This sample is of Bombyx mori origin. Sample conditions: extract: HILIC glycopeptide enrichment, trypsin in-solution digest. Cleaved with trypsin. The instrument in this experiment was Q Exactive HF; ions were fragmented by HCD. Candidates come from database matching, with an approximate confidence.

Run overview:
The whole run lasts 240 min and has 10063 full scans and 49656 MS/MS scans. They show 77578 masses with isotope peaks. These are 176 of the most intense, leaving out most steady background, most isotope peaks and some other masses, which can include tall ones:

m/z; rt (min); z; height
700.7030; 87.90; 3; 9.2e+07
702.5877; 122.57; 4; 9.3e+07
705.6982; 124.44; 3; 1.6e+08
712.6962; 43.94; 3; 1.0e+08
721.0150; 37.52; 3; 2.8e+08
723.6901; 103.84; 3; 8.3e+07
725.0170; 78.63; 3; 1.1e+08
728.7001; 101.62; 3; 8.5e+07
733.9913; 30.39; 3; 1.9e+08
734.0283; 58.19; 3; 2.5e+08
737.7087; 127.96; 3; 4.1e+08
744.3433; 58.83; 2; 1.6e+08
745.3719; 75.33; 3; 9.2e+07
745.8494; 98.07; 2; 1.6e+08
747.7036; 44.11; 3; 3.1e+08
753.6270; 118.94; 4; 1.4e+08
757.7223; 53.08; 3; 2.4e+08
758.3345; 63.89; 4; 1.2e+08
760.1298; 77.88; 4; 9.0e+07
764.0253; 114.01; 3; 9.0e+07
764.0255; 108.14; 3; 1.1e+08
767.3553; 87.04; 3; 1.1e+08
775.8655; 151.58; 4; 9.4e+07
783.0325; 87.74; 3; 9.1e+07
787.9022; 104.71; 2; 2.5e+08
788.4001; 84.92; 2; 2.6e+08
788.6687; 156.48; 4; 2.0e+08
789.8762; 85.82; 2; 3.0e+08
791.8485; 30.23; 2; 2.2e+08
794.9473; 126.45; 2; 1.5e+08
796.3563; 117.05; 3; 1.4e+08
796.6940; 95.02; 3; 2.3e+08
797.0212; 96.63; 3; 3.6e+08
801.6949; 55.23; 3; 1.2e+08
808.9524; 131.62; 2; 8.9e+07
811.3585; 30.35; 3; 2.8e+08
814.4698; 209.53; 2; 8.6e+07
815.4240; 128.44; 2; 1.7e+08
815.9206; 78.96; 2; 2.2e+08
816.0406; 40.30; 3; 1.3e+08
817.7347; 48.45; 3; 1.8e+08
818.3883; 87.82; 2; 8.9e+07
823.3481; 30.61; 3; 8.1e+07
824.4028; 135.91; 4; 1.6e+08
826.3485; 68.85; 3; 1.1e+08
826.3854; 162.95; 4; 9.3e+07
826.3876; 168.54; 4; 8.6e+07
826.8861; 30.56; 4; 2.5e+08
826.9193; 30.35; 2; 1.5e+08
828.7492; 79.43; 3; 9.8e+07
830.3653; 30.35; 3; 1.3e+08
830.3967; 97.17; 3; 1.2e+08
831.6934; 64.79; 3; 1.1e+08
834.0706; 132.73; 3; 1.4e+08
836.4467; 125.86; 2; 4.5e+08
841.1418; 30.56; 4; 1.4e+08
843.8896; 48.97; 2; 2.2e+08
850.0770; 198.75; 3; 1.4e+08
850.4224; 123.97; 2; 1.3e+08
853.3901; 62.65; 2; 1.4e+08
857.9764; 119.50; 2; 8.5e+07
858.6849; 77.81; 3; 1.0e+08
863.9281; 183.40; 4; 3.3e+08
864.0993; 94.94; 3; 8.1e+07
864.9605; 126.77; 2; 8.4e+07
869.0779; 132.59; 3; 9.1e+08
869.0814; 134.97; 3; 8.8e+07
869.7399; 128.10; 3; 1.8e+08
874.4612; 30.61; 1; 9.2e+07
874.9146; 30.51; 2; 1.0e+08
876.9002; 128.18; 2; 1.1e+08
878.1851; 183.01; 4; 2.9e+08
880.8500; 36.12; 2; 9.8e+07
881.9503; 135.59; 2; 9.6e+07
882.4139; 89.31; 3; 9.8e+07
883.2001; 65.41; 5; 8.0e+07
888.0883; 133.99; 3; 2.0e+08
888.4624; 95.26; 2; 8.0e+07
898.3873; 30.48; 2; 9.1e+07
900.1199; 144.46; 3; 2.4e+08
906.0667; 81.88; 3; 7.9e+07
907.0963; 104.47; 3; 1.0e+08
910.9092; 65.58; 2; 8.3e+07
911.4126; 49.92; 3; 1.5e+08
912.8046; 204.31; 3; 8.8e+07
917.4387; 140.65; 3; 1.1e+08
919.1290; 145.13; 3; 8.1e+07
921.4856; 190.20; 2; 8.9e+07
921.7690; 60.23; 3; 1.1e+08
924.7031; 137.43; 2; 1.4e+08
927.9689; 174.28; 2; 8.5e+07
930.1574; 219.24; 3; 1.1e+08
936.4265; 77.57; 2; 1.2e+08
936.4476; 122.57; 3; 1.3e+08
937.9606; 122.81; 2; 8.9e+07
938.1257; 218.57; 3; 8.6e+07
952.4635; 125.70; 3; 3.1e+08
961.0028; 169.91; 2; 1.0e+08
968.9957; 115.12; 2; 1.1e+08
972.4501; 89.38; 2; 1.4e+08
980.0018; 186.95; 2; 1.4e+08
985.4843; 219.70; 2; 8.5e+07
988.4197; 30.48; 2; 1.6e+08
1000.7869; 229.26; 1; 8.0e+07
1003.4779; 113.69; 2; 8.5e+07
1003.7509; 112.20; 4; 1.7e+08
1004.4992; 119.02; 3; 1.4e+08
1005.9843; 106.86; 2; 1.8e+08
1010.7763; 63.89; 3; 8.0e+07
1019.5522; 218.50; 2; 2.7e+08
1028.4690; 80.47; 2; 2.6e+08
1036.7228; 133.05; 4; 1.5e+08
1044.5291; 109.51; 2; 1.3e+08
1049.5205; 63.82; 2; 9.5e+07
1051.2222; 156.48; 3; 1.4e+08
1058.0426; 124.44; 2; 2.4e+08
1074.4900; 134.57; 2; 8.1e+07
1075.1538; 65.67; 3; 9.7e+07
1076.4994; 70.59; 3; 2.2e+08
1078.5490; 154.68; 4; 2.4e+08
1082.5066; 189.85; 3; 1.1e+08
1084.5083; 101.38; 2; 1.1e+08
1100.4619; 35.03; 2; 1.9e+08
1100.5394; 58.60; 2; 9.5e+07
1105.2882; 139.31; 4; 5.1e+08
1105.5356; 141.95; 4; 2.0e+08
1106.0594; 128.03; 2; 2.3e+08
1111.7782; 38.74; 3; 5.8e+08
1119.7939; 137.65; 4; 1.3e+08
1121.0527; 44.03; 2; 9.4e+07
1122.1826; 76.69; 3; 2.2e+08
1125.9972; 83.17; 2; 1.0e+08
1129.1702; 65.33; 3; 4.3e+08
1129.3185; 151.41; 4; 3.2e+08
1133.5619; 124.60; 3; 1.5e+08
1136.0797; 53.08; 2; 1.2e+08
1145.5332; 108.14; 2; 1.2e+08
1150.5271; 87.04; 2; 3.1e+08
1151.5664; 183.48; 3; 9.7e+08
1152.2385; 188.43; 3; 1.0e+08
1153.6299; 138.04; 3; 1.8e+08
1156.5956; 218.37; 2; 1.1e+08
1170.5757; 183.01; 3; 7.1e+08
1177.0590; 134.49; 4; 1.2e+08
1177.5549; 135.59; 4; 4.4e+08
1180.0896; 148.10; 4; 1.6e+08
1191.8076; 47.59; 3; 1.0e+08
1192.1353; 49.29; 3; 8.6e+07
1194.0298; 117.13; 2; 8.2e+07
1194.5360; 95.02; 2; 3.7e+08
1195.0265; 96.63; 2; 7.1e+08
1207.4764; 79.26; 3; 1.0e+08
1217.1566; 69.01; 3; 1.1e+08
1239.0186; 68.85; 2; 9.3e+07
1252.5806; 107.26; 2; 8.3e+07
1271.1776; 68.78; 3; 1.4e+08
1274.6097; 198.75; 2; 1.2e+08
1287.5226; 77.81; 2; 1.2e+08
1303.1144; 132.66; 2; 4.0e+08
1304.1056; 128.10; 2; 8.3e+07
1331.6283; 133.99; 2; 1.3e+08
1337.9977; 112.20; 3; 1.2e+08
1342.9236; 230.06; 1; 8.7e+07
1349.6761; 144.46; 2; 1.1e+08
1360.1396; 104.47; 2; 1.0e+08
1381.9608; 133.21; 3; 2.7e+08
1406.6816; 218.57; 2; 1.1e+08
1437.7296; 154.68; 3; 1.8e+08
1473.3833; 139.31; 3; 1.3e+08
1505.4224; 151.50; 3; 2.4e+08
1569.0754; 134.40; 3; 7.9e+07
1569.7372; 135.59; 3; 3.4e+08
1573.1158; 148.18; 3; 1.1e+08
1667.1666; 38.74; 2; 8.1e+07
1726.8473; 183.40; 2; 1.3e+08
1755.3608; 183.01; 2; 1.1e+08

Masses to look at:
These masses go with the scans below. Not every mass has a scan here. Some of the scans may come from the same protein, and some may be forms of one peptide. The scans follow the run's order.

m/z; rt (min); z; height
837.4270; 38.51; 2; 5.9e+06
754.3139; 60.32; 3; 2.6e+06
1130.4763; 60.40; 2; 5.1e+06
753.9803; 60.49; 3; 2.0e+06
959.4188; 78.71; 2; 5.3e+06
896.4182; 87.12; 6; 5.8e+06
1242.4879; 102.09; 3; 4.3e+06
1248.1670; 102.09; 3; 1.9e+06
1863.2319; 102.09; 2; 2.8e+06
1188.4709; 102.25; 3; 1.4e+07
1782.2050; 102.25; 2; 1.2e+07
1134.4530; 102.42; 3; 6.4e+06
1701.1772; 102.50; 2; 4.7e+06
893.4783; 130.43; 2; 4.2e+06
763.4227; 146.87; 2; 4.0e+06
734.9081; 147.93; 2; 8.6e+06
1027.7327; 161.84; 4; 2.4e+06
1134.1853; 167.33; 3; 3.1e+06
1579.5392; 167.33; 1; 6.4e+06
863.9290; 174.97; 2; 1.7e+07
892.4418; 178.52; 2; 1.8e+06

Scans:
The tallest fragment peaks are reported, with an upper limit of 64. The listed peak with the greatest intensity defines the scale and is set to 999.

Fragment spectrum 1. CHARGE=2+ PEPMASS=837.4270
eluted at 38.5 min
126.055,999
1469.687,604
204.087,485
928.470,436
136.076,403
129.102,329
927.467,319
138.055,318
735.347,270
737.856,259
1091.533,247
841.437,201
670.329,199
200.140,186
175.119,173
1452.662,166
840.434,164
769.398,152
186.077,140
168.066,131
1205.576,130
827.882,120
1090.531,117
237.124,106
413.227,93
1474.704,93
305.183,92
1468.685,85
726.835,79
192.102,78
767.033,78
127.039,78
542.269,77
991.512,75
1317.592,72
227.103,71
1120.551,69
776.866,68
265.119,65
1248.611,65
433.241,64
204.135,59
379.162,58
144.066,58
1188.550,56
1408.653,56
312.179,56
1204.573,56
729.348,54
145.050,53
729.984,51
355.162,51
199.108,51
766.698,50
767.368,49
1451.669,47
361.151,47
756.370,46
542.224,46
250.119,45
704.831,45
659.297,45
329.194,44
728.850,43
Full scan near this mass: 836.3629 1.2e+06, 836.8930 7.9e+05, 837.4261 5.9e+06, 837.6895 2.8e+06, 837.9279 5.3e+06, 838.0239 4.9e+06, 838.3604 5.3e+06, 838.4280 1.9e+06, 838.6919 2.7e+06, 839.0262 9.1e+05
Sequences that fit:
1) AKPEQETENTIQTGK - 0.90
Ions assigned: [(204.135, "y2 +GK"), (305.183, "y3 +T"), (433.241, "y4 +Q"), (991.512, "y9"), (1120.551, "y10 +E"), (1248.611, "y11 +Q"), (1474.704, "y13 +PE"), (737.856, "y13(2+)"), (200.140, "b2 +AK"), (129.102, "y1-H2O"), (728.850, "y13-H2O(2+)"), (729.348, "y13-NH3(2+)")]

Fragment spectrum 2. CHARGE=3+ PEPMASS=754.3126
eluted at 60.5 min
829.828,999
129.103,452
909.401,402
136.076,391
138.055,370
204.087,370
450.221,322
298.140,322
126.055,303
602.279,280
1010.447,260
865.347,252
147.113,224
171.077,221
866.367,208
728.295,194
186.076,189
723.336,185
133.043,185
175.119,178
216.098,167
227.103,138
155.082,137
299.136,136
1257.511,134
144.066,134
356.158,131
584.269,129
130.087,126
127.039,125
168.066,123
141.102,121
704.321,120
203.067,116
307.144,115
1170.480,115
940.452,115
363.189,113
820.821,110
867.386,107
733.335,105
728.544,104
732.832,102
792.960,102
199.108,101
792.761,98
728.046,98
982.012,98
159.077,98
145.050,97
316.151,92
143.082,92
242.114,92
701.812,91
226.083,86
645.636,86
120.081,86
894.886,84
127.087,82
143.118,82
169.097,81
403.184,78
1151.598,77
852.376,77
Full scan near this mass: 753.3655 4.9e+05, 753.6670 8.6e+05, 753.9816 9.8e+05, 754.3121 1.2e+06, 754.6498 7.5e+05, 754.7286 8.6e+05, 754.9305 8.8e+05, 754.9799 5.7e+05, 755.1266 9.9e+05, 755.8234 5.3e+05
Sequences that fit:
1) DSISQAPGSC[Carbamidomethyl]SC[Carbamidomethyl]TGEC[Carbamidomethyl]ISTDK selected as M+1 - 0.99
Ions assigned: [(147.113, "y1 +K"), (363.189, "y3 +TD"), (450.221, "y4 +S"), (723.336, "y6 +C[Carbamidomethyl]I"), (852.376, "y7 +E"), (909.401, "y8 +G"), (1010.447, "y9 +T"), (1170.480, "y10 +C[Carbamidomethyl]"), (1257.511, "y11 +S"), (829.828, "y15(2+)"), (865.347, "y16(2+) +A"), (203.067, "b2 +DS"), (316.151, "b3 +I"), (403.184, "b4 +S"), (602.279, "b6 +QA"), (129.103, "y1-H2O"), (130.087, "y1-NH3"), (820.821, "y15-H2O(2+)"), (298.140, "b3-H2O"), (584.269, "b6-H2O"), (242.114, "int PGS"), (133.043, "imm C(cam)")]

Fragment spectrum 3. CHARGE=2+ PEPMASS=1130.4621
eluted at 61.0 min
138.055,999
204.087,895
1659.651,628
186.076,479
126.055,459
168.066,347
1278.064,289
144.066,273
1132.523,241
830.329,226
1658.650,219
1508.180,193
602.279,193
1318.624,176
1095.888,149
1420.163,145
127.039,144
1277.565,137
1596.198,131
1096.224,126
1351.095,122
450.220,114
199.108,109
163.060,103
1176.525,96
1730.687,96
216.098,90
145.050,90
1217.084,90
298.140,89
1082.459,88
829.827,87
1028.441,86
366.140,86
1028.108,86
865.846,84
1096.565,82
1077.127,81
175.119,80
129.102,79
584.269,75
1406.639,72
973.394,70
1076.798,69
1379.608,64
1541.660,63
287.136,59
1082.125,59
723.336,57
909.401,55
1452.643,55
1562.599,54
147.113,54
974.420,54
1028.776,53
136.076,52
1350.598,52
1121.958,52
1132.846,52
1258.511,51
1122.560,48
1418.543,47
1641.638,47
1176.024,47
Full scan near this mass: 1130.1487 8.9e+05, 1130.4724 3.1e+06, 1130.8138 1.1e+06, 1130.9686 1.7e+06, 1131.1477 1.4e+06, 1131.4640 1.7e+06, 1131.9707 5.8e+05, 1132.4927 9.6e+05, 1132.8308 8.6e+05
Sequences that fit:
1) DSISQAPGSC[Carbamidomethyl]SC[Carbamidomethyl]TGEC[Carbamidomethyl]ISTDK - 0.90
Ions assigned: [(147.113, "y1 +K"), (450.220, "y4 +STD"), (723.336, "y6 +C[Carbamidomethyl]I"), (909.401, "y8 +GE"), (1658.650, "y15"), (829.827, "y15(2+)"), (602.279, "b6"), (129.102, "y1-H2O"), (298.140, "b3-H2O"), (584.269, "b6-H2O"), (1121.958, "parent-NH3(2+)")]

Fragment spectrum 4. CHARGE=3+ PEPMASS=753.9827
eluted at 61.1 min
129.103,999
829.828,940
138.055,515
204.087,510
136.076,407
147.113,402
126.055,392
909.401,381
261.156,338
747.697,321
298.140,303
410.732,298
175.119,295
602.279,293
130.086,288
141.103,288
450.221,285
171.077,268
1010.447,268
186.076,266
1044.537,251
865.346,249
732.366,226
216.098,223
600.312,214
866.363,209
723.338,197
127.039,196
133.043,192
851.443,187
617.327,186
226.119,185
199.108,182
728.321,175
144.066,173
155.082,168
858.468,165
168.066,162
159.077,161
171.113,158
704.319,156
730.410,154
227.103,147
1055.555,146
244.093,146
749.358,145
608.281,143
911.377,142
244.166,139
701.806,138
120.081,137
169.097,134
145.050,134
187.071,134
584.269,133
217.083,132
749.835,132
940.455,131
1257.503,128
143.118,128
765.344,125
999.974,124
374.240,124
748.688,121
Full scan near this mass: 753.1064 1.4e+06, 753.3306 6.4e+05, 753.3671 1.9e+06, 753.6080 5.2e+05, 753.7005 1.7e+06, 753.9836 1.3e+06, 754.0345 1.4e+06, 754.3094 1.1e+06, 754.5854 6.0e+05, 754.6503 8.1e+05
The same neutral mass as scan 3, in a different charge state and at about the same time. Shared peaks include that scan's b6, y1, y4, y6, y8 and y15(2+).
Sequences that fit:
1) DSISQAPGSC[Carbamidomethyl]SC[Carbamidomethyl]TGEC[Carbamidomethyl]ISTDK - 0.90
Ions assigned: [(147.113, "y1 +K"), (450.221, "y4 +STD"), (723.338, "y6 +C[Carbamidomethyl]I"), (909.401, "y8 +GE"), (1010.447, "y9 +T"), (1257.503, "y11 +SC[Carbamidomethyl]"), (829.828, "y15(2+)"), (865.346, "y16(2+) +A"), (602.279, "b6"), (129.103, "y1-H2O"), (130.086, "y1-NH3"), (298.140, "b3-H2O"), (584.269, "b6-H2O"), (226.119, "int APG"), (133.043, "imm C(cam)")]

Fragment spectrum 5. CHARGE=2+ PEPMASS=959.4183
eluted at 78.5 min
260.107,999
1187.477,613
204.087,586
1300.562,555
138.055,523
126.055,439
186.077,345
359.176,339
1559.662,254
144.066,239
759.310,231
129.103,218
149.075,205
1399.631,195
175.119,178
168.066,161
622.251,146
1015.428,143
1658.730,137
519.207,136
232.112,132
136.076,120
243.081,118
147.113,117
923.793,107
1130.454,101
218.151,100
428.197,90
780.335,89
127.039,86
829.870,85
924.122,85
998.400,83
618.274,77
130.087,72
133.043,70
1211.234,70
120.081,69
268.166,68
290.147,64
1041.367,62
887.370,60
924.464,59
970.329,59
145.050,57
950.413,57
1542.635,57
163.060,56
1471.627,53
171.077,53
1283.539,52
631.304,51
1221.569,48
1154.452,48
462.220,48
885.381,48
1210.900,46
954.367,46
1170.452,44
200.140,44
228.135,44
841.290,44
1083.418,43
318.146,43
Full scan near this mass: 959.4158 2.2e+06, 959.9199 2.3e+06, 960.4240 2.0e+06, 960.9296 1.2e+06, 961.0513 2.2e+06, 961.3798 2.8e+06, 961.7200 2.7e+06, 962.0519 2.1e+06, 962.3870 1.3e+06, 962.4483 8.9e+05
Sequences that fit:
1) MQVC[Carbamidomethyl]VLGDQQHC[Carbamidomethyl]DEAK - 0.99
Ions assigned: [(147.113, "y1 +K"), (218.151, "y2 +A"), (462.220, "y4 +DE"), (622.251, "y5 +C[Carbamidomethyl]"), (759.310, "y6 +H"), (887.370, "y7 +Q"), (1015.428, "y8 +Q"), (1130.454, "y9 +D"), (1187.477, "y10 +G"), (1300.562, "y11 +L"), (1399.631, "y12 +V"), (1559.662, "y13 +C[Carbamidomethyl]"), (780.335, "y13(2+)"), (1658.730, "y14 +V"), (829.870, "y14(2+)"), (260.107, "b2 +MQ"), (359.176, "b3 +V"), (519.207, "b4 +C[Carbamidomethyl]"), (618.274, "b5 +V"), (129.103, "y1-H2O"), (130.087, "y1-NH3"), (200.140, "y2-H2O"), (998.400, "y8-NH3"), (1170.452, "y10-NH3"), (1283.539, "y11-NH3"), (1542.635, "y13-NH3"), (243.081, "b2-NH3"), (232.112, "a2"), (950.413, "parent-H2O(2+)"), (228.135, "int QV"), (133.043, "imm C(cam)")]

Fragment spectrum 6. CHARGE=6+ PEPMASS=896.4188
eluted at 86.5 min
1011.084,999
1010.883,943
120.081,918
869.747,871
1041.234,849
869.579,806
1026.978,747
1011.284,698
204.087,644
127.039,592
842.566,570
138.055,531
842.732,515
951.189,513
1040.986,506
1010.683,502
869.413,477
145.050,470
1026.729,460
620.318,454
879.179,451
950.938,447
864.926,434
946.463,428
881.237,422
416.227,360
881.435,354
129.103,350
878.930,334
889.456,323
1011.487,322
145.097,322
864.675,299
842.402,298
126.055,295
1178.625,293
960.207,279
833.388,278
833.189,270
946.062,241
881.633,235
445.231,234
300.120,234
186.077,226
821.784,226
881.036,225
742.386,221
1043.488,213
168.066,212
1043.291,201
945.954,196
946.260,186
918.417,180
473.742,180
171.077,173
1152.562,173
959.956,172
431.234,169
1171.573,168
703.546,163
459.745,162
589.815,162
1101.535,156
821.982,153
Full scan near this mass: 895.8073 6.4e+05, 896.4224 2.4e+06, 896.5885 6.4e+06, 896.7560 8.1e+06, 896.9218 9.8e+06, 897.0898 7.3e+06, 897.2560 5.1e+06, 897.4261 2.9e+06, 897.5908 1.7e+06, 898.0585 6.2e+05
Sequences that fit: no confident match

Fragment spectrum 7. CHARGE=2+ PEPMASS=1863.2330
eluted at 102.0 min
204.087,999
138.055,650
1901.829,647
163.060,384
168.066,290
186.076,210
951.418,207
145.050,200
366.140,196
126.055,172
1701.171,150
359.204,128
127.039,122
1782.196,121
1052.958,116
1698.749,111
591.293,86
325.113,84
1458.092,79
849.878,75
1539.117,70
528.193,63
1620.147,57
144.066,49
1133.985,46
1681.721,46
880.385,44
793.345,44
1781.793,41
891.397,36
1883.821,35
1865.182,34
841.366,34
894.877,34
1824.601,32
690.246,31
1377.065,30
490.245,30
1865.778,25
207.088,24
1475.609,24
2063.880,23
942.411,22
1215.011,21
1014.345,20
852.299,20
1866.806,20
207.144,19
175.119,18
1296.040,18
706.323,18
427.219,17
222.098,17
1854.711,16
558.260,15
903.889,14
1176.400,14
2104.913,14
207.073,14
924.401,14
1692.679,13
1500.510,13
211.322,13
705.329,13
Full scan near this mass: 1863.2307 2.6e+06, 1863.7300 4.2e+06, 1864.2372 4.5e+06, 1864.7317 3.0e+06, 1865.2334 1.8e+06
Sequences that fit:
1) IPTDMFN[Glycan:HexNAc2Hex10]SSDTMPSR - 0.90
Ions assigned: [(175.119, "y1 +R"), (359.204, "y3 +PS"), (490.245, "y4 +M"), (591.293, "y5 +T"), (706.323, "y6 +D"), (793.345, "y7 +S"), (880.385, "y8 +S"), (427.219, "b4"), (558.260, "b5 +M"), (705.329, "b6 +F"), (138.055, "oxonium HexNAc fragment"), (144.066, "oxonium HexNAc fragment"), (168.066, "oxonium HexNAc-2H2O"), (186.076, "oxonium HexNAc-H2O"), (204.087, "oxonium HexNAc"), (366.140, "oxonium HexHexNAc"), (528.193, "oxonium Hex2HexNAc"), (849.878, "Y0(2+)"), (951.418, "Y1(2+)"), (1052.958, "Y2(2+)"), (1133.985, "Y3(2+)"), (1215.011, "Y4(2+)"), (1296.040, "Y5(2+)"), (1698.749, "Y0"), (1901.829, "Y1"), (2104.913, "Y2")]

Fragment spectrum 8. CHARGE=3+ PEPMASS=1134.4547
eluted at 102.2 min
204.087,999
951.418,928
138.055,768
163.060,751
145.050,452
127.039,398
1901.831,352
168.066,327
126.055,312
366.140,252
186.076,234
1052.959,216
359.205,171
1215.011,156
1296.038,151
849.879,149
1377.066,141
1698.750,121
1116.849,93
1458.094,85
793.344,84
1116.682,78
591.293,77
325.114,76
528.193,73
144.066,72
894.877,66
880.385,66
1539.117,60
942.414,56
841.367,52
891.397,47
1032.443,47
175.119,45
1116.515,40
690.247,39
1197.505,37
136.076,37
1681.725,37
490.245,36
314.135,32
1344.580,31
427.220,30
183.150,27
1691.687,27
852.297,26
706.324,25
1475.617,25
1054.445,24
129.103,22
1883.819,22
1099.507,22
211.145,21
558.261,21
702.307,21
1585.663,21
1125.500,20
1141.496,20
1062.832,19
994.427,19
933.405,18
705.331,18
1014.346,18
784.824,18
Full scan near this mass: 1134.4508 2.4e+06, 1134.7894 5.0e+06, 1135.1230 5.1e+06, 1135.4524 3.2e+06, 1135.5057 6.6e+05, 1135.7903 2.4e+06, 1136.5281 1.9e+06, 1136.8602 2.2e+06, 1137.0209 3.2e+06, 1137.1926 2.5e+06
Sequences that fit:
1) IPTDMFN[Glycan:HexNAc2Hex8]SSDTMPSR - 0.90
Ions assigned: [(175.119, "y1 +R"), (359.205, "y3 +PS"), (490.245, "y4 +M"), (591.293, "y5 +T"), (706.324, "y6 +D"), (880.385, "y8 +SS"), (994.427, "y9 +N"), (1141.496, "y10 +F"), (1585.663, "y14"), (211.145, "b2 +IP"), (427.220, "b4 +TD"), (558.261, "b5 +M"), (705.331, "b6 +F"), (784.824, "y14-NH3(2+)"), (183.150, "a2"), (138.055, "oxonium HexNAc fragment"), (144.066, "oxonium HexNAc fragment"), (168.066, "oxonium HexNAc-2H2O"), (186.076, "oxonium HexNAc-H2O"), (204.087, "oxonium HexNAc"), (366.140, "oxonium HexHexNAc"), (528.193, "oxonium Hex2HexNAc"), (702.307, "Y2(3+)"), (849.879, "Y0(2+)"), (951.418, "Y1(2+)"), (1052.959, "Y2(2+)"), (1215.011, "Y4(2+)"), (1296.038, "Y5(2+)"), (1698.750, "Y0"), (1901.831, "Y1"), (314.135, "int PTD")]

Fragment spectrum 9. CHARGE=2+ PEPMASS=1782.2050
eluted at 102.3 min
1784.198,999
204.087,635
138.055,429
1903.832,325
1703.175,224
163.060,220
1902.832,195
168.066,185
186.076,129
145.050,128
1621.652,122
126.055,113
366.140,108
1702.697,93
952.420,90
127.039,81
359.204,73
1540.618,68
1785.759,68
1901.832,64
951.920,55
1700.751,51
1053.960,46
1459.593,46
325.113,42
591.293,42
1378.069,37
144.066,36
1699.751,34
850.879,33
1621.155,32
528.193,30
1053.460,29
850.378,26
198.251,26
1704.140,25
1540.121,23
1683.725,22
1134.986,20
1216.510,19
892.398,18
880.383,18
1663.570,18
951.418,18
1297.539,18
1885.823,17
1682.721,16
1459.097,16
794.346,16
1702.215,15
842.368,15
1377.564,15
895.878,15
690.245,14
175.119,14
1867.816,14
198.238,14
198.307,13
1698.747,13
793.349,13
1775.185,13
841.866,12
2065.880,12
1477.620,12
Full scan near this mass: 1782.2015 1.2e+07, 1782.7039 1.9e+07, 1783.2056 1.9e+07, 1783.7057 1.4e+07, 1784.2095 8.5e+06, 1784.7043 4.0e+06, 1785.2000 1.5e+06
Sequences that fit:
1) IPTDMFN[Glycan:HexNAc2Hex9]SSDTMPSR - 0.90
Ions assigned: [(175.119, "y1 +R"), (359.204, "y3 +PS"), (591.293, "y5 +TM"), (793.349, "y7 +SD"), (880.383, "y8 +S"), (138.055, "oxonium HexNAc fragment"), (144.066, "oxonium HexNAc fragment"), (168.066, "oxonium HexNAc-2H2O"), (186.076, "oxonium HexNAc-H2O"), (204.087, "oxonium HexNAc"), (366.140, "oxonium HexHexNAc"), (528.193, "oxonium Hex2HexNAc"), (951.418, "Y1(2+)"), (1698.747, "Y0"), (1901.832, "Y1")]

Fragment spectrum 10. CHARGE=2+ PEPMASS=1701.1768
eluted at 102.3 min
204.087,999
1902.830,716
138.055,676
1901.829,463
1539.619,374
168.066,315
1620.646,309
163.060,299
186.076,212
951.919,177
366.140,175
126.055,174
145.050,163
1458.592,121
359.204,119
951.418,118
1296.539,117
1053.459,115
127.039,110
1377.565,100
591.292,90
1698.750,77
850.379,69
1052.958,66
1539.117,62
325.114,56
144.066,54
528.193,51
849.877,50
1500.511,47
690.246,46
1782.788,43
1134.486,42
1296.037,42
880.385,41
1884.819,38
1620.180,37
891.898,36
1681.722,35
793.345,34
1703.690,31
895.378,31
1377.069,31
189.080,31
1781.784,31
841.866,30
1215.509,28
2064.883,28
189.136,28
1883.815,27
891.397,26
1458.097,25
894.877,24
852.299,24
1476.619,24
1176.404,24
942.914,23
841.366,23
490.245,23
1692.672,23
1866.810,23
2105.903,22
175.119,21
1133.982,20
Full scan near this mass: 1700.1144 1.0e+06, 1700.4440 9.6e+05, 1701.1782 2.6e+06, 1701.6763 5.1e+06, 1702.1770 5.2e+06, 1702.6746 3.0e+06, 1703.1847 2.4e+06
Sequences that fit:
1) IPTDMFN[Glycan:HexNAc2Hex8]SSDTMPSR - 0.90
Ions assigned: [(175.119, "y1 +R"), (359.204, "y3 +PS"), (490.245, "y4 +M"), (591.292, "y5 +T"), (793.345, "y7 +SD"), (880.385, "y8 +S"), (138.055, "oxonium HexNAc fragment"), (144.066, "oxonium HexNAc fragment"), (168.066, "oxonium HexNAc-2H2O"), (186.076, "oxonium HexNAc-H2O"), (204.087, "oxonium HexNAc"), (366.140, "oxonium HexHexNAc"), (528.193, "oxonium Hex2HexNAc"), (849.877, "Y0(2+)"), (951.418, "Y1(2+)"), (1052.958, "Y2(2+)"), (1133.982, "Y3(2+)"), (1296.037, "Y5(2+)"), (1698.750, "Y0"), (1901.829, "Y1"), (850.379, "Y0(2+) M+1"), (951.919, "Y1(2+) M+1"), (1053.459, "Y2(2+) M+1"), (1134.486, "Y3(2+) M+1"), (1296.539, "Y5(2+) M+1"), (1902.830, "Y1 M+1")]

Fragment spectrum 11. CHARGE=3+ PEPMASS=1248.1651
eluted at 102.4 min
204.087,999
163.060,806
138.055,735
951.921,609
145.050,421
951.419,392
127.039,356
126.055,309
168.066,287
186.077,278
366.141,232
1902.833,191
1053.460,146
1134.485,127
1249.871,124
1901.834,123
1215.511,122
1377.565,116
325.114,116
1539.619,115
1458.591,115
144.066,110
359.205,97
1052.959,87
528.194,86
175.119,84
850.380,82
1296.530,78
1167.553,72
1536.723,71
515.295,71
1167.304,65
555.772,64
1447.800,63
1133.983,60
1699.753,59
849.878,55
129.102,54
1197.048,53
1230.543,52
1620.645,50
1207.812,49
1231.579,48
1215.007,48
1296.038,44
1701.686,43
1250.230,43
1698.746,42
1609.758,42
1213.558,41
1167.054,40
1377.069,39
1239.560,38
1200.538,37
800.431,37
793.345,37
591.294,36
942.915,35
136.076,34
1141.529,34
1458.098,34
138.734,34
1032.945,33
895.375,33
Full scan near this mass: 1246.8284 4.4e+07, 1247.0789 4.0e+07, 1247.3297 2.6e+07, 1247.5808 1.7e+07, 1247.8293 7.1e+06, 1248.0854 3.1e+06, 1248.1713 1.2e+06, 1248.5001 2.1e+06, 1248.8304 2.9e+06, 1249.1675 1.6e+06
Sequences that fit:
1) IPTDMFNSSDTMPSR with an N-glycan of about 2044 Da, composition not settled - 0.90
Ions assigned: [(175.119, "y1 +R"), (359.205, "y3 +PS"), (591.294, "y5 +TM"), (793.345, "y7 +SD"), (138.055, "oxonium HexNAc fragment"), (144.066, "oxonium HexNAc fragment"), (168.066, "oxonium HexNAc-2H2O"), (186.077, "oxonium HexNAc-H2O"), (204.087, "oxonium HexNAc"), (366.141, "oxonium HexHexNAc"), (528.194, "oxonium Hex2HexNAc"), (849.878, "Y0(2+)"), (951.419, "Y1(2+)"), (1052.959, "Y2(2+)"), (1133.983, "Y3(2+)"), (1215.007, "Y4(2+)"), (1296.038, "Y5(2+)"), (1698.746, "Y0"), (1901.834, "Y1"), (850.380, "Y0(2+) M+1"), (951.921, "Y1(2+) M+1"), (1053.460, "Y2(2+) M+1"), (1134.485, "Y3(2+) M+1"), (1215.511, "Y4(2+) M+1"), (1296.530, "Y5(2+) M+1"), (1699.753, "Y0 M+1"), (1902.833, "Y1 M+1")]

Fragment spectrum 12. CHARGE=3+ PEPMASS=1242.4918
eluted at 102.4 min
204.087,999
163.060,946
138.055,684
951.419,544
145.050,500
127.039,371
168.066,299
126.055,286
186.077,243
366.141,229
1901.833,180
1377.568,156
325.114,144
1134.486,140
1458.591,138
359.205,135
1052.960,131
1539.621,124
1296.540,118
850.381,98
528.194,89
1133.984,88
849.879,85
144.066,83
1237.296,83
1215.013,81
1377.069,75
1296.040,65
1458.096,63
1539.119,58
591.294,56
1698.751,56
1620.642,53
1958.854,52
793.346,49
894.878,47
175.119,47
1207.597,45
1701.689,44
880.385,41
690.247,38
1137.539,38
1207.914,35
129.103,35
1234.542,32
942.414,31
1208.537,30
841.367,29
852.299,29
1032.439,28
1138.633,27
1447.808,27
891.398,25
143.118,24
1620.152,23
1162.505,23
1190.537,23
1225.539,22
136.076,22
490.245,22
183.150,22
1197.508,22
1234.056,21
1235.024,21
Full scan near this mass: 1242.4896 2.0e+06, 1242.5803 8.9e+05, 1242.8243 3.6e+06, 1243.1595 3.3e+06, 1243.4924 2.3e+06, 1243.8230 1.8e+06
Sequences that fit:
1) IPTDMFNSSDTMPSR plus an N-glycan near 2027 Da; its composition is open - 0.90
Ions assigned: [(175.119, "y1 +R"), (359.205, "y3 +PS"), (490.245, "y4 +M"), (591.294, "y5 +T"), (793.346, "y7 +SD"), (880.385, "y8 +S"), (183.150, "a2"), (138.055, "oxonium HexNAc fragment"), (144.066, "oxonium HexNAc fragment"), (168.066, "oxonium HexNAc-2H2O"), (186.077, "oxonium HexNAc-H2O"), (204.087, "oxonium HexNAc"), (366.141, "oxonium HexHexNAc"), (528.194, "oxonium Hex2HexNAc"), (849.879, "Y0(2+)"), (951.419, "Y1(2+)"), (1052.960, "Y2(2+)"), (1133.984, "Y3(2+)"), (1215.013, "Y4(2+)"), (1296.040, "Y5(2+)"), (1698.751, "Y0"), (1901.833, "Y1"), (850.381, "Y0(2+) M+1"), (1134.486, "Y3(2+) M+1"), (1296.540, "Y5(2+) M+1")]

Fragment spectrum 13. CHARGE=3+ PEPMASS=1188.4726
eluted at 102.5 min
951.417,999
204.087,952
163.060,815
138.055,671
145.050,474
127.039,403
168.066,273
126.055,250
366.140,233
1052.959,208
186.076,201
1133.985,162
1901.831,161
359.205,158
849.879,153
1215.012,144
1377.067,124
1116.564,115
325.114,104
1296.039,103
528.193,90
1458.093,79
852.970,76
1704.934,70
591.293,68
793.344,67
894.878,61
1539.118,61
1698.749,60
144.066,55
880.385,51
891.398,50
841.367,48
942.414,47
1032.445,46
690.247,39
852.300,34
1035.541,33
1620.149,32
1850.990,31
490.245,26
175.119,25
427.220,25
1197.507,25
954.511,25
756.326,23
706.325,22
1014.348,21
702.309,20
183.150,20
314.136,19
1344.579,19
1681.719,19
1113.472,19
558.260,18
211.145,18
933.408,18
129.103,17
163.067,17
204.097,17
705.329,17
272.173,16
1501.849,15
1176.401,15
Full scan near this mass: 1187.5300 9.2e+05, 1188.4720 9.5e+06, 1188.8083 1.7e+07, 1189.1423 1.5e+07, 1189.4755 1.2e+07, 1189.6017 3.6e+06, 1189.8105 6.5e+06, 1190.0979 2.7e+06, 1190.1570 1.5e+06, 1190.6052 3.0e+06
Sequences that fit:
1) IPTDMFN[Glycan:HexNAc2Hex9]SSDTMPSR - 0.90
Ions assigned: [(175.119, "y1 +R"), (359.205, "y3 +PS"), (490.245, "y4 +M"), (591.293, "y5 +T"), (706.325, "y6 +D"), (880.385, "y8 +SS"), (211.145, "b2 +IP"), (427.220, "b4 +TD"), (558.260, "b5 +M"), (705.329, "b6 +F"), (183.150, "a2"), (138.055, "oxonium HexNAc fragment"), (144.066, "oxonium HexNAc fragment"), (168.066, "oxonium HexNAc-2H2O"), (186.076, "oxonium HexNAc-H2O"), (204.087, "oxonium HexNAc"), (366.140, "oxonium HexHexNAc"), (528.193, "oxonium Hex2HexNAc"), (702.309, "Y2(3+)"), (756.326, "Y3(3+)"), (849.879, "Y0(2+)"), (951.417, "Y1(2+)"), (1052.959, "Y2(2+)"), (1133.985, "Y3(2+)"), (1215.012, "Y4(2+)"), (1296.039, "Y5(2+)"), (1698.749, "Y0"), (1901.831, "Y1"), (314.136, "int PTD")]

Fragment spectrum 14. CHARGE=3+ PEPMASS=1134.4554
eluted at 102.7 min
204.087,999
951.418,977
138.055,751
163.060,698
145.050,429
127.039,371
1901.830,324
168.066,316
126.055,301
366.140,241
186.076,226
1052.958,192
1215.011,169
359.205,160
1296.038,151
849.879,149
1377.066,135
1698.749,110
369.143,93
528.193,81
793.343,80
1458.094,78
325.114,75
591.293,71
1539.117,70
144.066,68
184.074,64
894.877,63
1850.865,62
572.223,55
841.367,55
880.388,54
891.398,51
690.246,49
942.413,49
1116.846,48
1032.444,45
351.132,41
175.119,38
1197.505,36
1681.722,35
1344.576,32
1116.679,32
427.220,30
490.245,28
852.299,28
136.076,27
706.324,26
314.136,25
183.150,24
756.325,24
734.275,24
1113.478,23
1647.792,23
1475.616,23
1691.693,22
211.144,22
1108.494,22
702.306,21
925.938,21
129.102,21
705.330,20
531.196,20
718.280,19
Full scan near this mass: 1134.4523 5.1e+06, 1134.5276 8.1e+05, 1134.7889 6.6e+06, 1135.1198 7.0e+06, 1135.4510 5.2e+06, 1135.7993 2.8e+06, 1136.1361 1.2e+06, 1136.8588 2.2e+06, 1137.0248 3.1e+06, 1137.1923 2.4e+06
Sequences that fit:
1) IPTDMFNSSDTMPSR, glycosylated (about 1703 Da of glycan, composition uncertain) - 0.90
Ions assigned: [(175.119, "y1 +R"), (359.205, "y3 +PS"), (490.245, "y4 +M"), (591.293, "y5 +T"), (706.324, "y6 +D"), (880.388, "y8 +SS"), (211.144, "b2 +IP"), (427.220, "b4 +TD"), (705.330, "b6 +MF"), (183.150, "a2"), (138.055, "oxonium HexNAc fragment"), (144.066, "oxonium HexNAc fragment"), (168.066, "oxonium HexNAc-2H2O"), (186.076, "oxonium HexNAc-H2O"), (204.087, "oxonium HexNAc"), (366.140, "oxonium HexHexNAc"), (528.193, "oxonium Hex2HexNAc"), (702.306, "Y2(3+)"), (756.325, "Y3(3+)"), (849.879, "Y0(2+)"), (951.418, "Y1(2+)"), (1052.958, "Y2(2+)"), (1215.011, "Y4(2+)"), (1296.038, "Y5(2+)"), (1698.749, "Y0"), (1901.830, "Y1"), (314.136, "int PTD")]

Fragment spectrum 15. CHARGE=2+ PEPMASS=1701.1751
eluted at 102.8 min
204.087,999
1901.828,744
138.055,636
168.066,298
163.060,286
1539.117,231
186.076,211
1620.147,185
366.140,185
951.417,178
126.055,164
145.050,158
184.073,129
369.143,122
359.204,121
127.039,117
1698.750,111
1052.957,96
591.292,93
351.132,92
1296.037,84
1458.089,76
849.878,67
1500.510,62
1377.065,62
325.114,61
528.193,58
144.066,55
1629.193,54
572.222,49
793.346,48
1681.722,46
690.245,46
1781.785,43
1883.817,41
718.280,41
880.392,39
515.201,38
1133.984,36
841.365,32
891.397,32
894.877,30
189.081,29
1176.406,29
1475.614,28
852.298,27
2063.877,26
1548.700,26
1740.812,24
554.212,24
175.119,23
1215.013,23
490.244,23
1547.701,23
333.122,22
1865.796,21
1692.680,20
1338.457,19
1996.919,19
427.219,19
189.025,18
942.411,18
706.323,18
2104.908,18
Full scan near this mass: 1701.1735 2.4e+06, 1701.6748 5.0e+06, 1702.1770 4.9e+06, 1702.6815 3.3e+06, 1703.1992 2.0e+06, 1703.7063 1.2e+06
Sequences that fit:
1) IPTDMFN[Glycan:HexNAc2Hex8]SSDTMPSR - 0.90
Ions assigned: [(175.119, "y1 +R"), (359.204, "y3 +PS"), (490.244, "y4 +M"), (591.292, "y5 +T"), (706.323, "y6 +D"), (793.346, "y7 +S"), (880.392, "y8 +S"), (427.219, "b4"), (138.055, "oxonium HexNAc fragment"), (144.066, "oxonium HexNAc fragment"), (168.066, "oxonium HexNAc-2H2O"), (186.076, "oxonium HexNAc-H2O"), (204.087, "oxonium HexNAc"), (366.140, "oxonium HexHexNAc"), (528.193, "oxonium Hex2HexNAc"), (849.878, "Y0(2+)"), (951.417, "Y1(2+)"), (1052.957, "Y2(2+)"), (1133.984, "Y3(2+)"), (1215.013, "Y4(2+)"), (1296.037, "Y5(2+)"), (1698.750, "Y0"), (1901.828, "Y1"), (2104.908, "Y2")]

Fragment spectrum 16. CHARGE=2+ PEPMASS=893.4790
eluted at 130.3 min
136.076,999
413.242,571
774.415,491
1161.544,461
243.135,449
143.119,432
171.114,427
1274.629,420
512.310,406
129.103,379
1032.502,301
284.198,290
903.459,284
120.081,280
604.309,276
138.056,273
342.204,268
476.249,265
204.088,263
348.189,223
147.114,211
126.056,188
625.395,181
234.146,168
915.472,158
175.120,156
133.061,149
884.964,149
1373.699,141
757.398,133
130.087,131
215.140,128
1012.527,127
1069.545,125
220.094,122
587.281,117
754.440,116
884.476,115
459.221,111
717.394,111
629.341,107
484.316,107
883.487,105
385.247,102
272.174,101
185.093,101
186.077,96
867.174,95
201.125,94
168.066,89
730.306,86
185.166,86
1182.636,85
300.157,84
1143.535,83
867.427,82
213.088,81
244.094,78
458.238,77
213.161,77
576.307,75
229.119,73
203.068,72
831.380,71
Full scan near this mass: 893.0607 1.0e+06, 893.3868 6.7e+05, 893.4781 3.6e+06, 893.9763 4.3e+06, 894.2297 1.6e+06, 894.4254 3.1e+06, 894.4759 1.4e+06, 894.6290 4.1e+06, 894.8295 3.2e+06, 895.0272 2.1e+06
Sequences that fit:
1) AVLEVIEEEGLQQNSK - 0.99
Ions assigned: [(147.114, "y1 +K"), (234.146, "y2 +S"), (348.189, "y3 +N"), (476.249, "y4 +Q"), (604.309, "y5 +Q"), (717.394, "y6 +L"), (774.415, "y7 +G"), (903.459, "y8 +E"), (1032.502, "y9 +E"), (1161.544, "y10 +E"), (1274.629, "y11 +I"), (1373.699, "y12 +V"), (171.114, "b2 +AV"), (284.198, "b3 +L"), (413.242, "b4 +E"), (512.310, "b5 +V"), (625.395, "b6 +I"), (754.440, "b7 +E"), (883.487, "b8 +E"), (1012.527, "b9 +E"), (1069.545, "b10 +G"), (1182.636, "b11 +L"), (129.103, "y1-H2O"), (130.087, "y1-NH3"), (458.238, "y4-H2O"), (459.221, "y4-NH3"), (587.281, "y5-NH3"), (1143.535, "y10-H2O"), (143.119, "a2"), (385.247, "a4"), (484.316, "a5"), (884.964, "parent-NH3(2+)"), (185.166, "int VL-CO"), (201.125, "int EV-CO"), (213.161, "int VL"), (215.140, "int LE-CO"), (229.119, "int EV"), (243.135, "int LE"), (300.157, "int EGL"), (342.204, "int VLE")]

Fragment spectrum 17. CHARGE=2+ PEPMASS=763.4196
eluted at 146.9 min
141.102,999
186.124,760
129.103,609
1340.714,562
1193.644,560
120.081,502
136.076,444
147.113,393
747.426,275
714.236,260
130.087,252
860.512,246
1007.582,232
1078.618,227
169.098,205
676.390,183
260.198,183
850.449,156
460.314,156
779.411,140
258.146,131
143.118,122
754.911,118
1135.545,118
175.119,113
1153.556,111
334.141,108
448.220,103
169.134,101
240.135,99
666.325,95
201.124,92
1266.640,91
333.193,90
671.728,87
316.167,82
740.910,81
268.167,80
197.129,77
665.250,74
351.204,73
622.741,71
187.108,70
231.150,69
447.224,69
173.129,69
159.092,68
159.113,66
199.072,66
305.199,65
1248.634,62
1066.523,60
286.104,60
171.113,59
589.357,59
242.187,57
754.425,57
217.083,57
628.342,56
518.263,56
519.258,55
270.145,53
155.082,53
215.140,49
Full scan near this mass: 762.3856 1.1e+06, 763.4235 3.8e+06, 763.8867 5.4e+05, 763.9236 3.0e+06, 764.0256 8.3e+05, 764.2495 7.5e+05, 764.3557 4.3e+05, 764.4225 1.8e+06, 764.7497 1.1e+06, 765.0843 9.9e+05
Sequences that fit:
1) [Carbamidomethyl]-KFDAFLASESLIK - 0.80
2) K[Carbamidomethyl]FDAFLASESLIK - 0.10
The fragments leave the site open.
Ions assigned (top candidate): [(147.113, "y1 +K"), (260.198, "y2 +I"), (460.314, "y4 +SL"), (589.357, "y5 +E"), (676.390, "y6 +S"), (747.426, "y7 +A"), (860.512, "y8 +L"), (1007.582, "y9 +F"), (1078.618, "y10 +A"), (1193.644, "y11 +D"), (1340.714, "y12 +F"), (186.124, "b1 +[Carbamidomethyl]-K"), (333.193, "b2 +F"), (448.220, "b3 +D"), (519.258, "b4 +A"), (666.325, "b5 +F"), (779.411, "b6 +L"), (850.449, "b7 +A"), (1066.523, "b9 +SE"), (1153.556, "b10 +S"), (1266.640, "b11 +L"), (129.103, "y1-H2O"), (130.087, "y1-NH3"), (242.187, "y2-H2O"), (316.167, "b2-NH3"), (1135.545, "b10-H2O"), (1248.634, "b11-H2O"), (305.199, "a2"), (754.911, "parent-NH3(2+)"), (173.129, "int SL-CO"), (199.072, "int SE-H2O"), (201.124, "int SL"), (217.083, "int SE"), (334.141, "int FDA"), (447.224, "int DAFL"), (120.081, "imm F")]

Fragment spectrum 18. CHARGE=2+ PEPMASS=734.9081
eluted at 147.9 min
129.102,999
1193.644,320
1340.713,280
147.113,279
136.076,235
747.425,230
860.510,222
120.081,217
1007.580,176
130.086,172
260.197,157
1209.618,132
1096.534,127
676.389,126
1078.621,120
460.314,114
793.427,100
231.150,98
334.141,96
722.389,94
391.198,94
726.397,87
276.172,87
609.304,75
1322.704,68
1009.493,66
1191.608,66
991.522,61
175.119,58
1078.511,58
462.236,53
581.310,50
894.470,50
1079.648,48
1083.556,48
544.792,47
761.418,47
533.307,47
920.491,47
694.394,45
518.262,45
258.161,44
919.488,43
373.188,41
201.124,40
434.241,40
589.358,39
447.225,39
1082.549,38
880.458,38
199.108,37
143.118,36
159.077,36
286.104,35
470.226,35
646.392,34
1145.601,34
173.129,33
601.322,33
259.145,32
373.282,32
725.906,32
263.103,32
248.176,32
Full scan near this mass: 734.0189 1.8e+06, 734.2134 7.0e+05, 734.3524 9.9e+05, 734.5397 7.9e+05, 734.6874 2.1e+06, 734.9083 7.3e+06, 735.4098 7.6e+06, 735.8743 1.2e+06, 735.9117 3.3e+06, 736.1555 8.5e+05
Sequences that fit:
1) KFDAFLASESLIK - 0.99
Ions assigned: [(147.113, "y1 +K"), (260.197, "y2 +I"), (373.282, "y3 +L"), (460.314, "y4 +S"), (589.358, "y5 +E"), (676.389, "y6 +S"), (747.425, "y7 +A"), (860.510, "y8 +L"), (1007.580, "y9 +F"), (1078.621, "y10 +A"), (1193.644, "y11 +D"), (1340.713, "y12 +F"), (276.172, "b2 +KF"), (391.198, "b3 +D"), (462.236, "b4 +A"), (609.304, "b5 +F"), (722.389, "b6 +L"), (793.427, "b7 +A"), (880.458, "b8 +S"), (1009.493, "b9 +E"), (1096.534, "b10 +S"), (1209.618, "b11 +L"), (1322.704, "b12 +I"), (129.102, "y1-H2O"), (130.086, "y1-NH3"), (258.161, "b2-H2O"), (259.145, "b2-NH3"), (373.188, "b3-H2O"), (1191.608, "b11-H2O"), (248.176, "a2"), (434.241, "a4"), (581.310, "a5"), (694.394, "a6"), (725.906, "parent-H2O(2+)"), (726.397, "parent-NH3(2+)"), (159.077, "int AS"), (173.129, "int SL-CO"), (201.124, "int SL"), (263.103, "int FD"), (334.141, "int FDA"), (447.225, "int DAFL"), (120.081, "imm F")]

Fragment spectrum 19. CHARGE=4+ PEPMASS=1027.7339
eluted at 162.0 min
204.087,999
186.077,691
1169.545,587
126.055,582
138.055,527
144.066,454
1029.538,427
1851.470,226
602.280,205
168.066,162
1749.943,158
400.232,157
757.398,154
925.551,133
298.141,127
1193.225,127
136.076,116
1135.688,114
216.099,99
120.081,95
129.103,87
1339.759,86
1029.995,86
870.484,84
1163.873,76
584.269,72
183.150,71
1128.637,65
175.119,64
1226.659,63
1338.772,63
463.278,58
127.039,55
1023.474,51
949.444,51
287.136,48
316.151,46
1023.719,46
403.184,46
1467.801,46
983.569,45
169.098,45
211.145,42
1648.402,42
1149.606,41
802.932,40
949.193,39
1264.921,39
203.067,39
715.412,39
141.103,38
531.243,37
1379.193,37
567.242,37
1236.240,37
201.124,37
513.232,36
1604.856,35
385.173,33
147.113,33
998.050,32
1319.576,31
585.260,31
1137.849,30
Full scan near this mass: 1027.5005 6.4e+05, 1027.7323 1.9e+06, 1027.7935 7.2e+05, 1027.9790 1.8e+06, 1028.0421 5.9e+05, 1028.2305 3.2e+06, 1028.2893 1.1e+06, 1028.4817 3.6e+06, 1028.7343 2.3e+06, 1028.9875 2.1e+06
Sequences that fit:
1) DSISQAPGSC[Carbamidomethyl]SC[Carbamidomethyl]TGEC[Carbamidomethyl]ISTDKYVHQLNELLGNSVPAGR - 0.90
Ions assigned: [(175.119, "y1 +R"), (400.232, "y4 +PAG"), (757.398, "y8"), (870.484, "y9 +L"), (983.569, "y10 +L"), (1226.659, "y12 +NE"), (1467.801, "y14 +QL"), (1604.856, "y15 +H"), (802.932, "y15(2+)"), (998.050, "y18(2+) +KYV"), (1149.606, "y21(2+) +STD"), (1379.193, "y25(2+)"), (1169.545, "y32(3+)"), (1193.225, "y33(3+) +A"), (1264.921, "y35(3+) +SQ"), (203.067, "b2 +DS"), (316.151, "b3 +I"), (403.184, "b4 +S"), (531.243, "b5 +Q"), (602.280, "b6 +A"), (298.141, "b3-H2O"), (385.173, "b4-H2O"), (513.232, "b5-H2O"), (584.269, "b6-H2O"), (585.260, "b6-NH3"), (1023.474, "parent-NH3(4+)"), (287.136, "int SQA"), (136.076, "imm Y"), (1023.719, "parent-NH3(4+) M+1")]

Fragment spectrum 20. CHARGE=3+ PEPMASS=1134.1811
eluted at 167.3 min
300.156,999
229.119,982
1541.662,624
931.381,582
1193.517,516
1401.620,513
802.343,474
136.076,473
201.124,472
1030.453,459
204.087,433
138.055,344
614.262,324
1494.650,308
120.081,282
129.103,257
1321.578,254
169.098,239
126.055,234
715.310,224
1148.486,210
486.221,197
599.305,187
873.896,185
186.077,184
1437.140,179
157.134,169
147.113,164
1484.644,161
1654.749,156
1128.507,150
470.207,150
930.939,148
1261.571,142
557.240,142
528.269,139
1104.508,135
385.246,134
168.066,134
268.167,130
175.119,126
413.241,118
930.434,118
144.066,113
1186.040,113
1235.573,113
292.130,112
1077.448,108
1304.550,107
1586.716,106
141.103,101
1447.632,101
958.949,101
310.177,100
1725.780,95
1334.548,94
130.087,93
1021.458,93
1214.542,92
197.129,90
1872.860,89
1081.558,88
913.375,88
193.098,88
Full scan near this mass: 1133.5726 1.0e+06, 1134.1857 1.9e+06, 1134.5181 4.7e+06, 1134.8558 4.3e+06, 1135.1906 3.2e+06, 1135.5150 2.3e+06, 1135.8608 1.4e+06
Sequences that fit:
1) VEAIDAPYDTHC[Carbamidomethyl]GVFAIGYQYVESTGSC[Carbamidomethyl]YK - 0.99
Ions assigned: [(147.113, "y1 +K"), (310.177, "y2 +Y"), (470.207, "y3 +C[Carbamidomethyl]"), (557.240, "y4 +S"), (614.262, "y5 +G"), (715.310, "y6 +T"), (802.343, "y7 +S"), (931.381, "y8 +E"), (1030.453, "y9 +V"), (1193.517, "y10 +Y"), (1321.578, "y11 +Q"), (1484.644, "y12 +Y"), (1541.662, "y13 +G"), (1654.749, "y14 +I"), (1725.780, "y15 +A"), (1872.860, "y16 +F"), (1401.620, "y24(2+)"), (1437.140, "y25(2+) +A"), (1494.650, "y26(2+) +D"), (1586.716, "y28(2+) +AI"), (229.119, "b2 +VE"), (300.156, "b3 +A"), (413.241, "b4 +I"), (528.269, "b5 +D"), (599.305, "b6 +A"), (873.896, "b16(2+)"), (930.434, "b17(2+) +I"), (958.949, "b18(2+) +G"), (1104.508, "b20(2+) +YQ"), (1186.040, "b21(2+) +Y"), (1235.573, "b22(2+) +V"), (129.103, "y1-H2O"), (130.087, "y1-NH3"), (913.375, "y8-H2O"), (1304.550, "y11-NH3"), (201.124, "a2"), (385.246, "a4"), (1128.507, "parent-NH3(3+)"), (141.103, "int AP-CO"), (169.098, "int AP"), (292.130, "int YQ"), (120.081, "imm F"), (136.076, "imm Y"), (930.939, "b17(2+) M+1")]

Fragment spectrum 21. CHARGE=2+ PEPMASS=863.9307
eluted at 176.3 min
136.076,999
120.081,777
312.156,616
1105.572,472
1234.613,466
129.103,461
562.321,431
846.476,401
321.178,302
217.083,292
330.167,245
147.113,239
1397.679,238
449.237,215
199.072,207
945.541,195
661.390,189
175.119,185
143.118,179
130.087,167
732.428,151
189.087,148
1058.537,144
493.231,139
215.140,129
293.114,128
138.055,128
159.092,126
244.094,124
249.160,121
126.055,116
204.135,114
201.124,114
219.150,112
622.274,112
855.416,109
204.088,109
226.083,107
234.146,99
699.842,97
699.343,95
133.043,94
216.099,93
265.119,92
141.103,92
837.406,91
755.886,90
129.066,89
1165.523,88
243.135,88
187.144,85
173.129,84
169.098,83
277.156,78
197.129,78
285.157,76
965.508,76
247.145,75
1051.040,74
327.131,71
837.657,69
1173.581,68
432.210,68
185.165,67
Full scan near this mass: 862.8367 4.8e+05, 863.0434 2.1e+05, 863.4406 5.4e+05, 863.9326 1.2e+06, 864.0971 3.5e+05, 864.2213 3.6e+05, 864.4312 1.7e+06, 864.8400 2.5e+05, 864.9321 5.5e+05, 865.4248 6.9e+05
Sequences that fit:
1) DTLYEC[Carbamidomethyl]VNAVLQSSK - 0.99
Ions assigned: [(147.113, "y1 +K"), (234.146, "y2 +S"), (321.178, "y3 +S"), (449.237, "y4 +Q"), (562.321, "y5 +L"), (661.390, "y6 +V"), (732.428, "y7 +A"), (846.476, "y8 +N"), (945.541, "y9 +V"), (1105.572, "y10 +C[Carbamidomethyl]"), (1234.613, "y11 +E"), (1397.679, "y12 +Y"), (699.343, "y12(2+)"), (755.886, "y13(2+) +L"), (217.083, "b2 +DT"), (330.167, "b3 +L"), (493.231, "b4 +Y"), (622.274, "b5 +E"), (1165.523, "b10"), (129.103, "y1-H2O"), (130.087, "y1-NH3"), (432.210, "y4-NH3"), (199.072, "b2-H2O"), (312.156, "b3-H2O"), (189.087, "a2"), (855.416, "parent-NH3(2+)"), (187.144, "int TL-CO"), (197.129, "int TL-H2O"), (215.140, "int TL"), (216.099, "int QS"), (249.160, "int LY-CO"), (265.119, "int YE-CO"), (277.156, "int LY"), (285.157, "int VNA"), (293.114, "int YE"), (133.043, "imm C(cam)"), (136.076, "imm Y"), (699.842, "y12(2+) M+1")]

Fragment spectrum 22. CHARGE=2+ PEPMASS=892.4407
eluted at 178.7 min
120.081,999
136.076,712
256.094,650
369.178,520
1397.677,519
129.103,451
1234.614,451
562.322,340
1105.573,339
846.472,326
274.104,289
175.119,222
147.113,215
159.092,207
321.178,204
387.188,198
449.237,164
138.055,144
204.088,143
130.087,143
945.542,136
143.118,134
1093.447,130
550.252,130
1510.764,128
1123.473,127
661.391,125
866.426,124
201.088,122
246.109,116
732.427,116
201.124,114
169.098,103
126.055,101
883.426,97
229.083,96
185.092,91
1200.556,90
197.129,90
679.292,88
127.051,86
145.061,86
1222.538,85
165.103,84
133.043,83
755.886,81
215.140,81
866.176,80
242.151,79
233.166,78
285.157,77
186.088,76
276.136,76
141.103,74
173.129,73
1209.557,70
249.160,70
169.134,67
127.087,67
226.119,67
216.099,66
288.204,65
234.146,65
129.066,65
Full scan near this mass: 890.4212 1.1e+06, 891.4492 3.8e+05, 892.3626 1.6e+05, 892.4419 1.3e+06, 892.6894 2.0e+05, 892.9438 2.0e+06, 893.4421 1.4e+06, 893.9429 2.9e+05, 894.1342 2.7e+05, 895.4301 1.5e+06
Against scan 21, the neutral mass is about 57.02 Da heavier. The peaks in common include that scan's y6, y7, y8, y9, y10, y11, y12 and y13(2+). Moved by the same mass: scan 21's b2 to 274.104, b3 to 387.188, b4 to 550.252, b5 to 679.292, b10 to 1222.538.
Sequences that fit:
1) [Carbamidomethyl]-DTLYEC[Carbamidomethyl]VNAVLQSSK - 0.70
Ions assigned: [(147.113, "y1 +K"), (234.146, "y2 +S"), (321.178, "y3 +S"), (449.237, "y4 +Q"), (562.322, "y5 +L"), (661.391, "y6 +V"), (732.427, "y7 +A"), (846.472, "y8 +N"), (945.542, "y9 +V"), (1105.573, "y10 +C[Carbamidomethyl]"), (1234.614, "y11 +E"), (1397.677, "y12 +Y"), (1510.764, "y13 +L"), (755.886, "y13(2+)"), (274.104, "b2 +[Carbamidomethyl]-DT"), (387.188, "b3 +L"), (550.252, "b4 +Y"), (679.292, "b5 +E"), (1123.473, "b9"), (1222.538, "b10 +V"), (129.103, "y1-H2O"), (130.087, "y1-NH3"), (256.094, "b2-H2O"), (369.178, "b3-H2O"), (145.061, "a1"), (246.109, "a2"), (883.426, "parent-H2O(2+)"), (186.088, "int NA"), (197.129, "int TL-H2O"), (215.140, "int TL"), (216.099, "int QS"), (242.151, "int LQ"), (285.157, "int VNA"), (133.043, "imm C(cam)"), (136.076, "imm Y")]

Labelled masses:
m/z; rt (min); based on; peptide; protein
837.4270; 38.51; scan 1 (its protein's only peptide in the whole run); AKPEQETENTIQTGK; Nucleolin 1 (A0A8R2R3I2) (rests on one peptide)
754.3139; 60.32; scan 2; DSISQAPGSC[Carbamidomethyl]SC[Carbamidomethyl]TGEC[Carbamidomethyl]ISTDK selected as M+1; Alanine--glyoxylate aminotransferase 2, mitochondrial (A0A8R1WNA8)
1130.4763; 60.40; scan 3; DSISQAPGSC[Carbamidomethyl]SC[Carbamidomethyl]TGEC[Carbamidomethyl]ISTDK; Alanine--glyoxylate aminotransferase 2, mitochondrial (A0A8R1WNA8)
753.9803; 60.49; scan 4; DSISQAPGSC[Carbamidomethyl]SC[Carbamidomethyl]TGEC[Carbamidomethyl]ISTDK; Alanine--glyoxylate aminotransferase 2, mitochondrial (A0A8R1WNA8)
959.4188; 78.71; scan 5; MQVC[Carbamidomethyl]VLGDQQHC[Carbamidomethyl]DEAK; RpL10A
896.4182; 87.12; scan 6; unlabelled; -
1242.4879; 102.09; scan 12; IPTDMFNSSDTMPSR with an N-glycan of about 2027 Da, composition not settled; Arylphorin (G9I6Y1)
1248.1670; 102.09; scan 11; IPTDMFNSSDTMPSR plus an N-glycan near 2044 Da; its composition is open; Arylphorin (G9I6Y1)
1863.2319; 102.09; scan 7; IPTDMFN[Glycan:HexNAc2Hex10]SSDTMPSR; Arylphorin (G9I6Y1)
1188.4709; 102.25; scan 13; IPTDMFN[Glycan:HexNAc2Hex9]SSDTMPSR; Arylphorin (G9I6Y1)
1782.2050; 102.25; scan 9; IPTDMFN[Glycan:HexNAc2Hex9]SSDTMPSR; Arylphorin (G9I6Y1)
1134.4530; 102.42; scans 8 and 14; IPTDMFN[Glycan:HexNAc2Hex8]SSDTMPSR; Arylphorin (G9I6Y1)
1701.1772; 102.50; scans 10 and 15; IPTDMFN[Glycan:HexNAc2Hex8]SSDTMPSR; Arylphorin (G9I6Y1)
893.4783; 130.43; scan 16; AVLEVIEEEGLQQNSK; Alanine--glyoxylate aminotransferase 2, mitochondrial (A0A8R1WNA8)
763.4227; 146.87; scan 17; [Carbamidomethyl]-KFDAFLASESLIK (site uncertain); RpL10A
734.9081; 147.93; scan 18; KFDAFLASESLIK; RpL10A
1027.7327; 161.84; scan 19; DSISQAPGSC[Carbamidomethyl]SC[Carbamidomethyl]TGEC[Carbamidomethyl]ISTDKYVHQLNELLGNSVPAGR; Alanine--glyoxylate aminotransferase 2, mitochondrial (A0A8R1WNA8)
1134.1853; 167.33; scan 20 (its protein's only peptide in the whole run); VEAIDAPYDTHC[Carbamidomethyl]GVFAIGYQYVESTGSC[Carbamidomethyl]YK; Immulectin (Q7Z1E5) (rests on one peptide)
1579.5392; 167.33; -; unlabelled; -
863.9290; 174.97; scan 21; DTLYEC[Carbamidomethyl]VNAVLQSSK; RpL10A
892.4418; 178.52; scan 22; [Carbamidomethyl]-DTLYEC[Carbamidomethyl]VNAVLQSSK (uncertain); RpL10A, if the peptide is right

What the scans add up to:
- Scans 2, 3, 4, 16 and 19: 3 peptides of Alanine--glyoxylate aminotransferase 2, mitochondrial (A0A8R1WNA8). These scans cover residues 214-251 and 363-378 of its 859 residues.
- Scans 5, 17, 18 and 21: 3 peptides of Large ribosomal subunit protein uL1 (RpL10A, Q5UAS9). These scans cover residues 8-22, 63-78 and 106-118 of its 217 residues. Scan 22 may belong here too.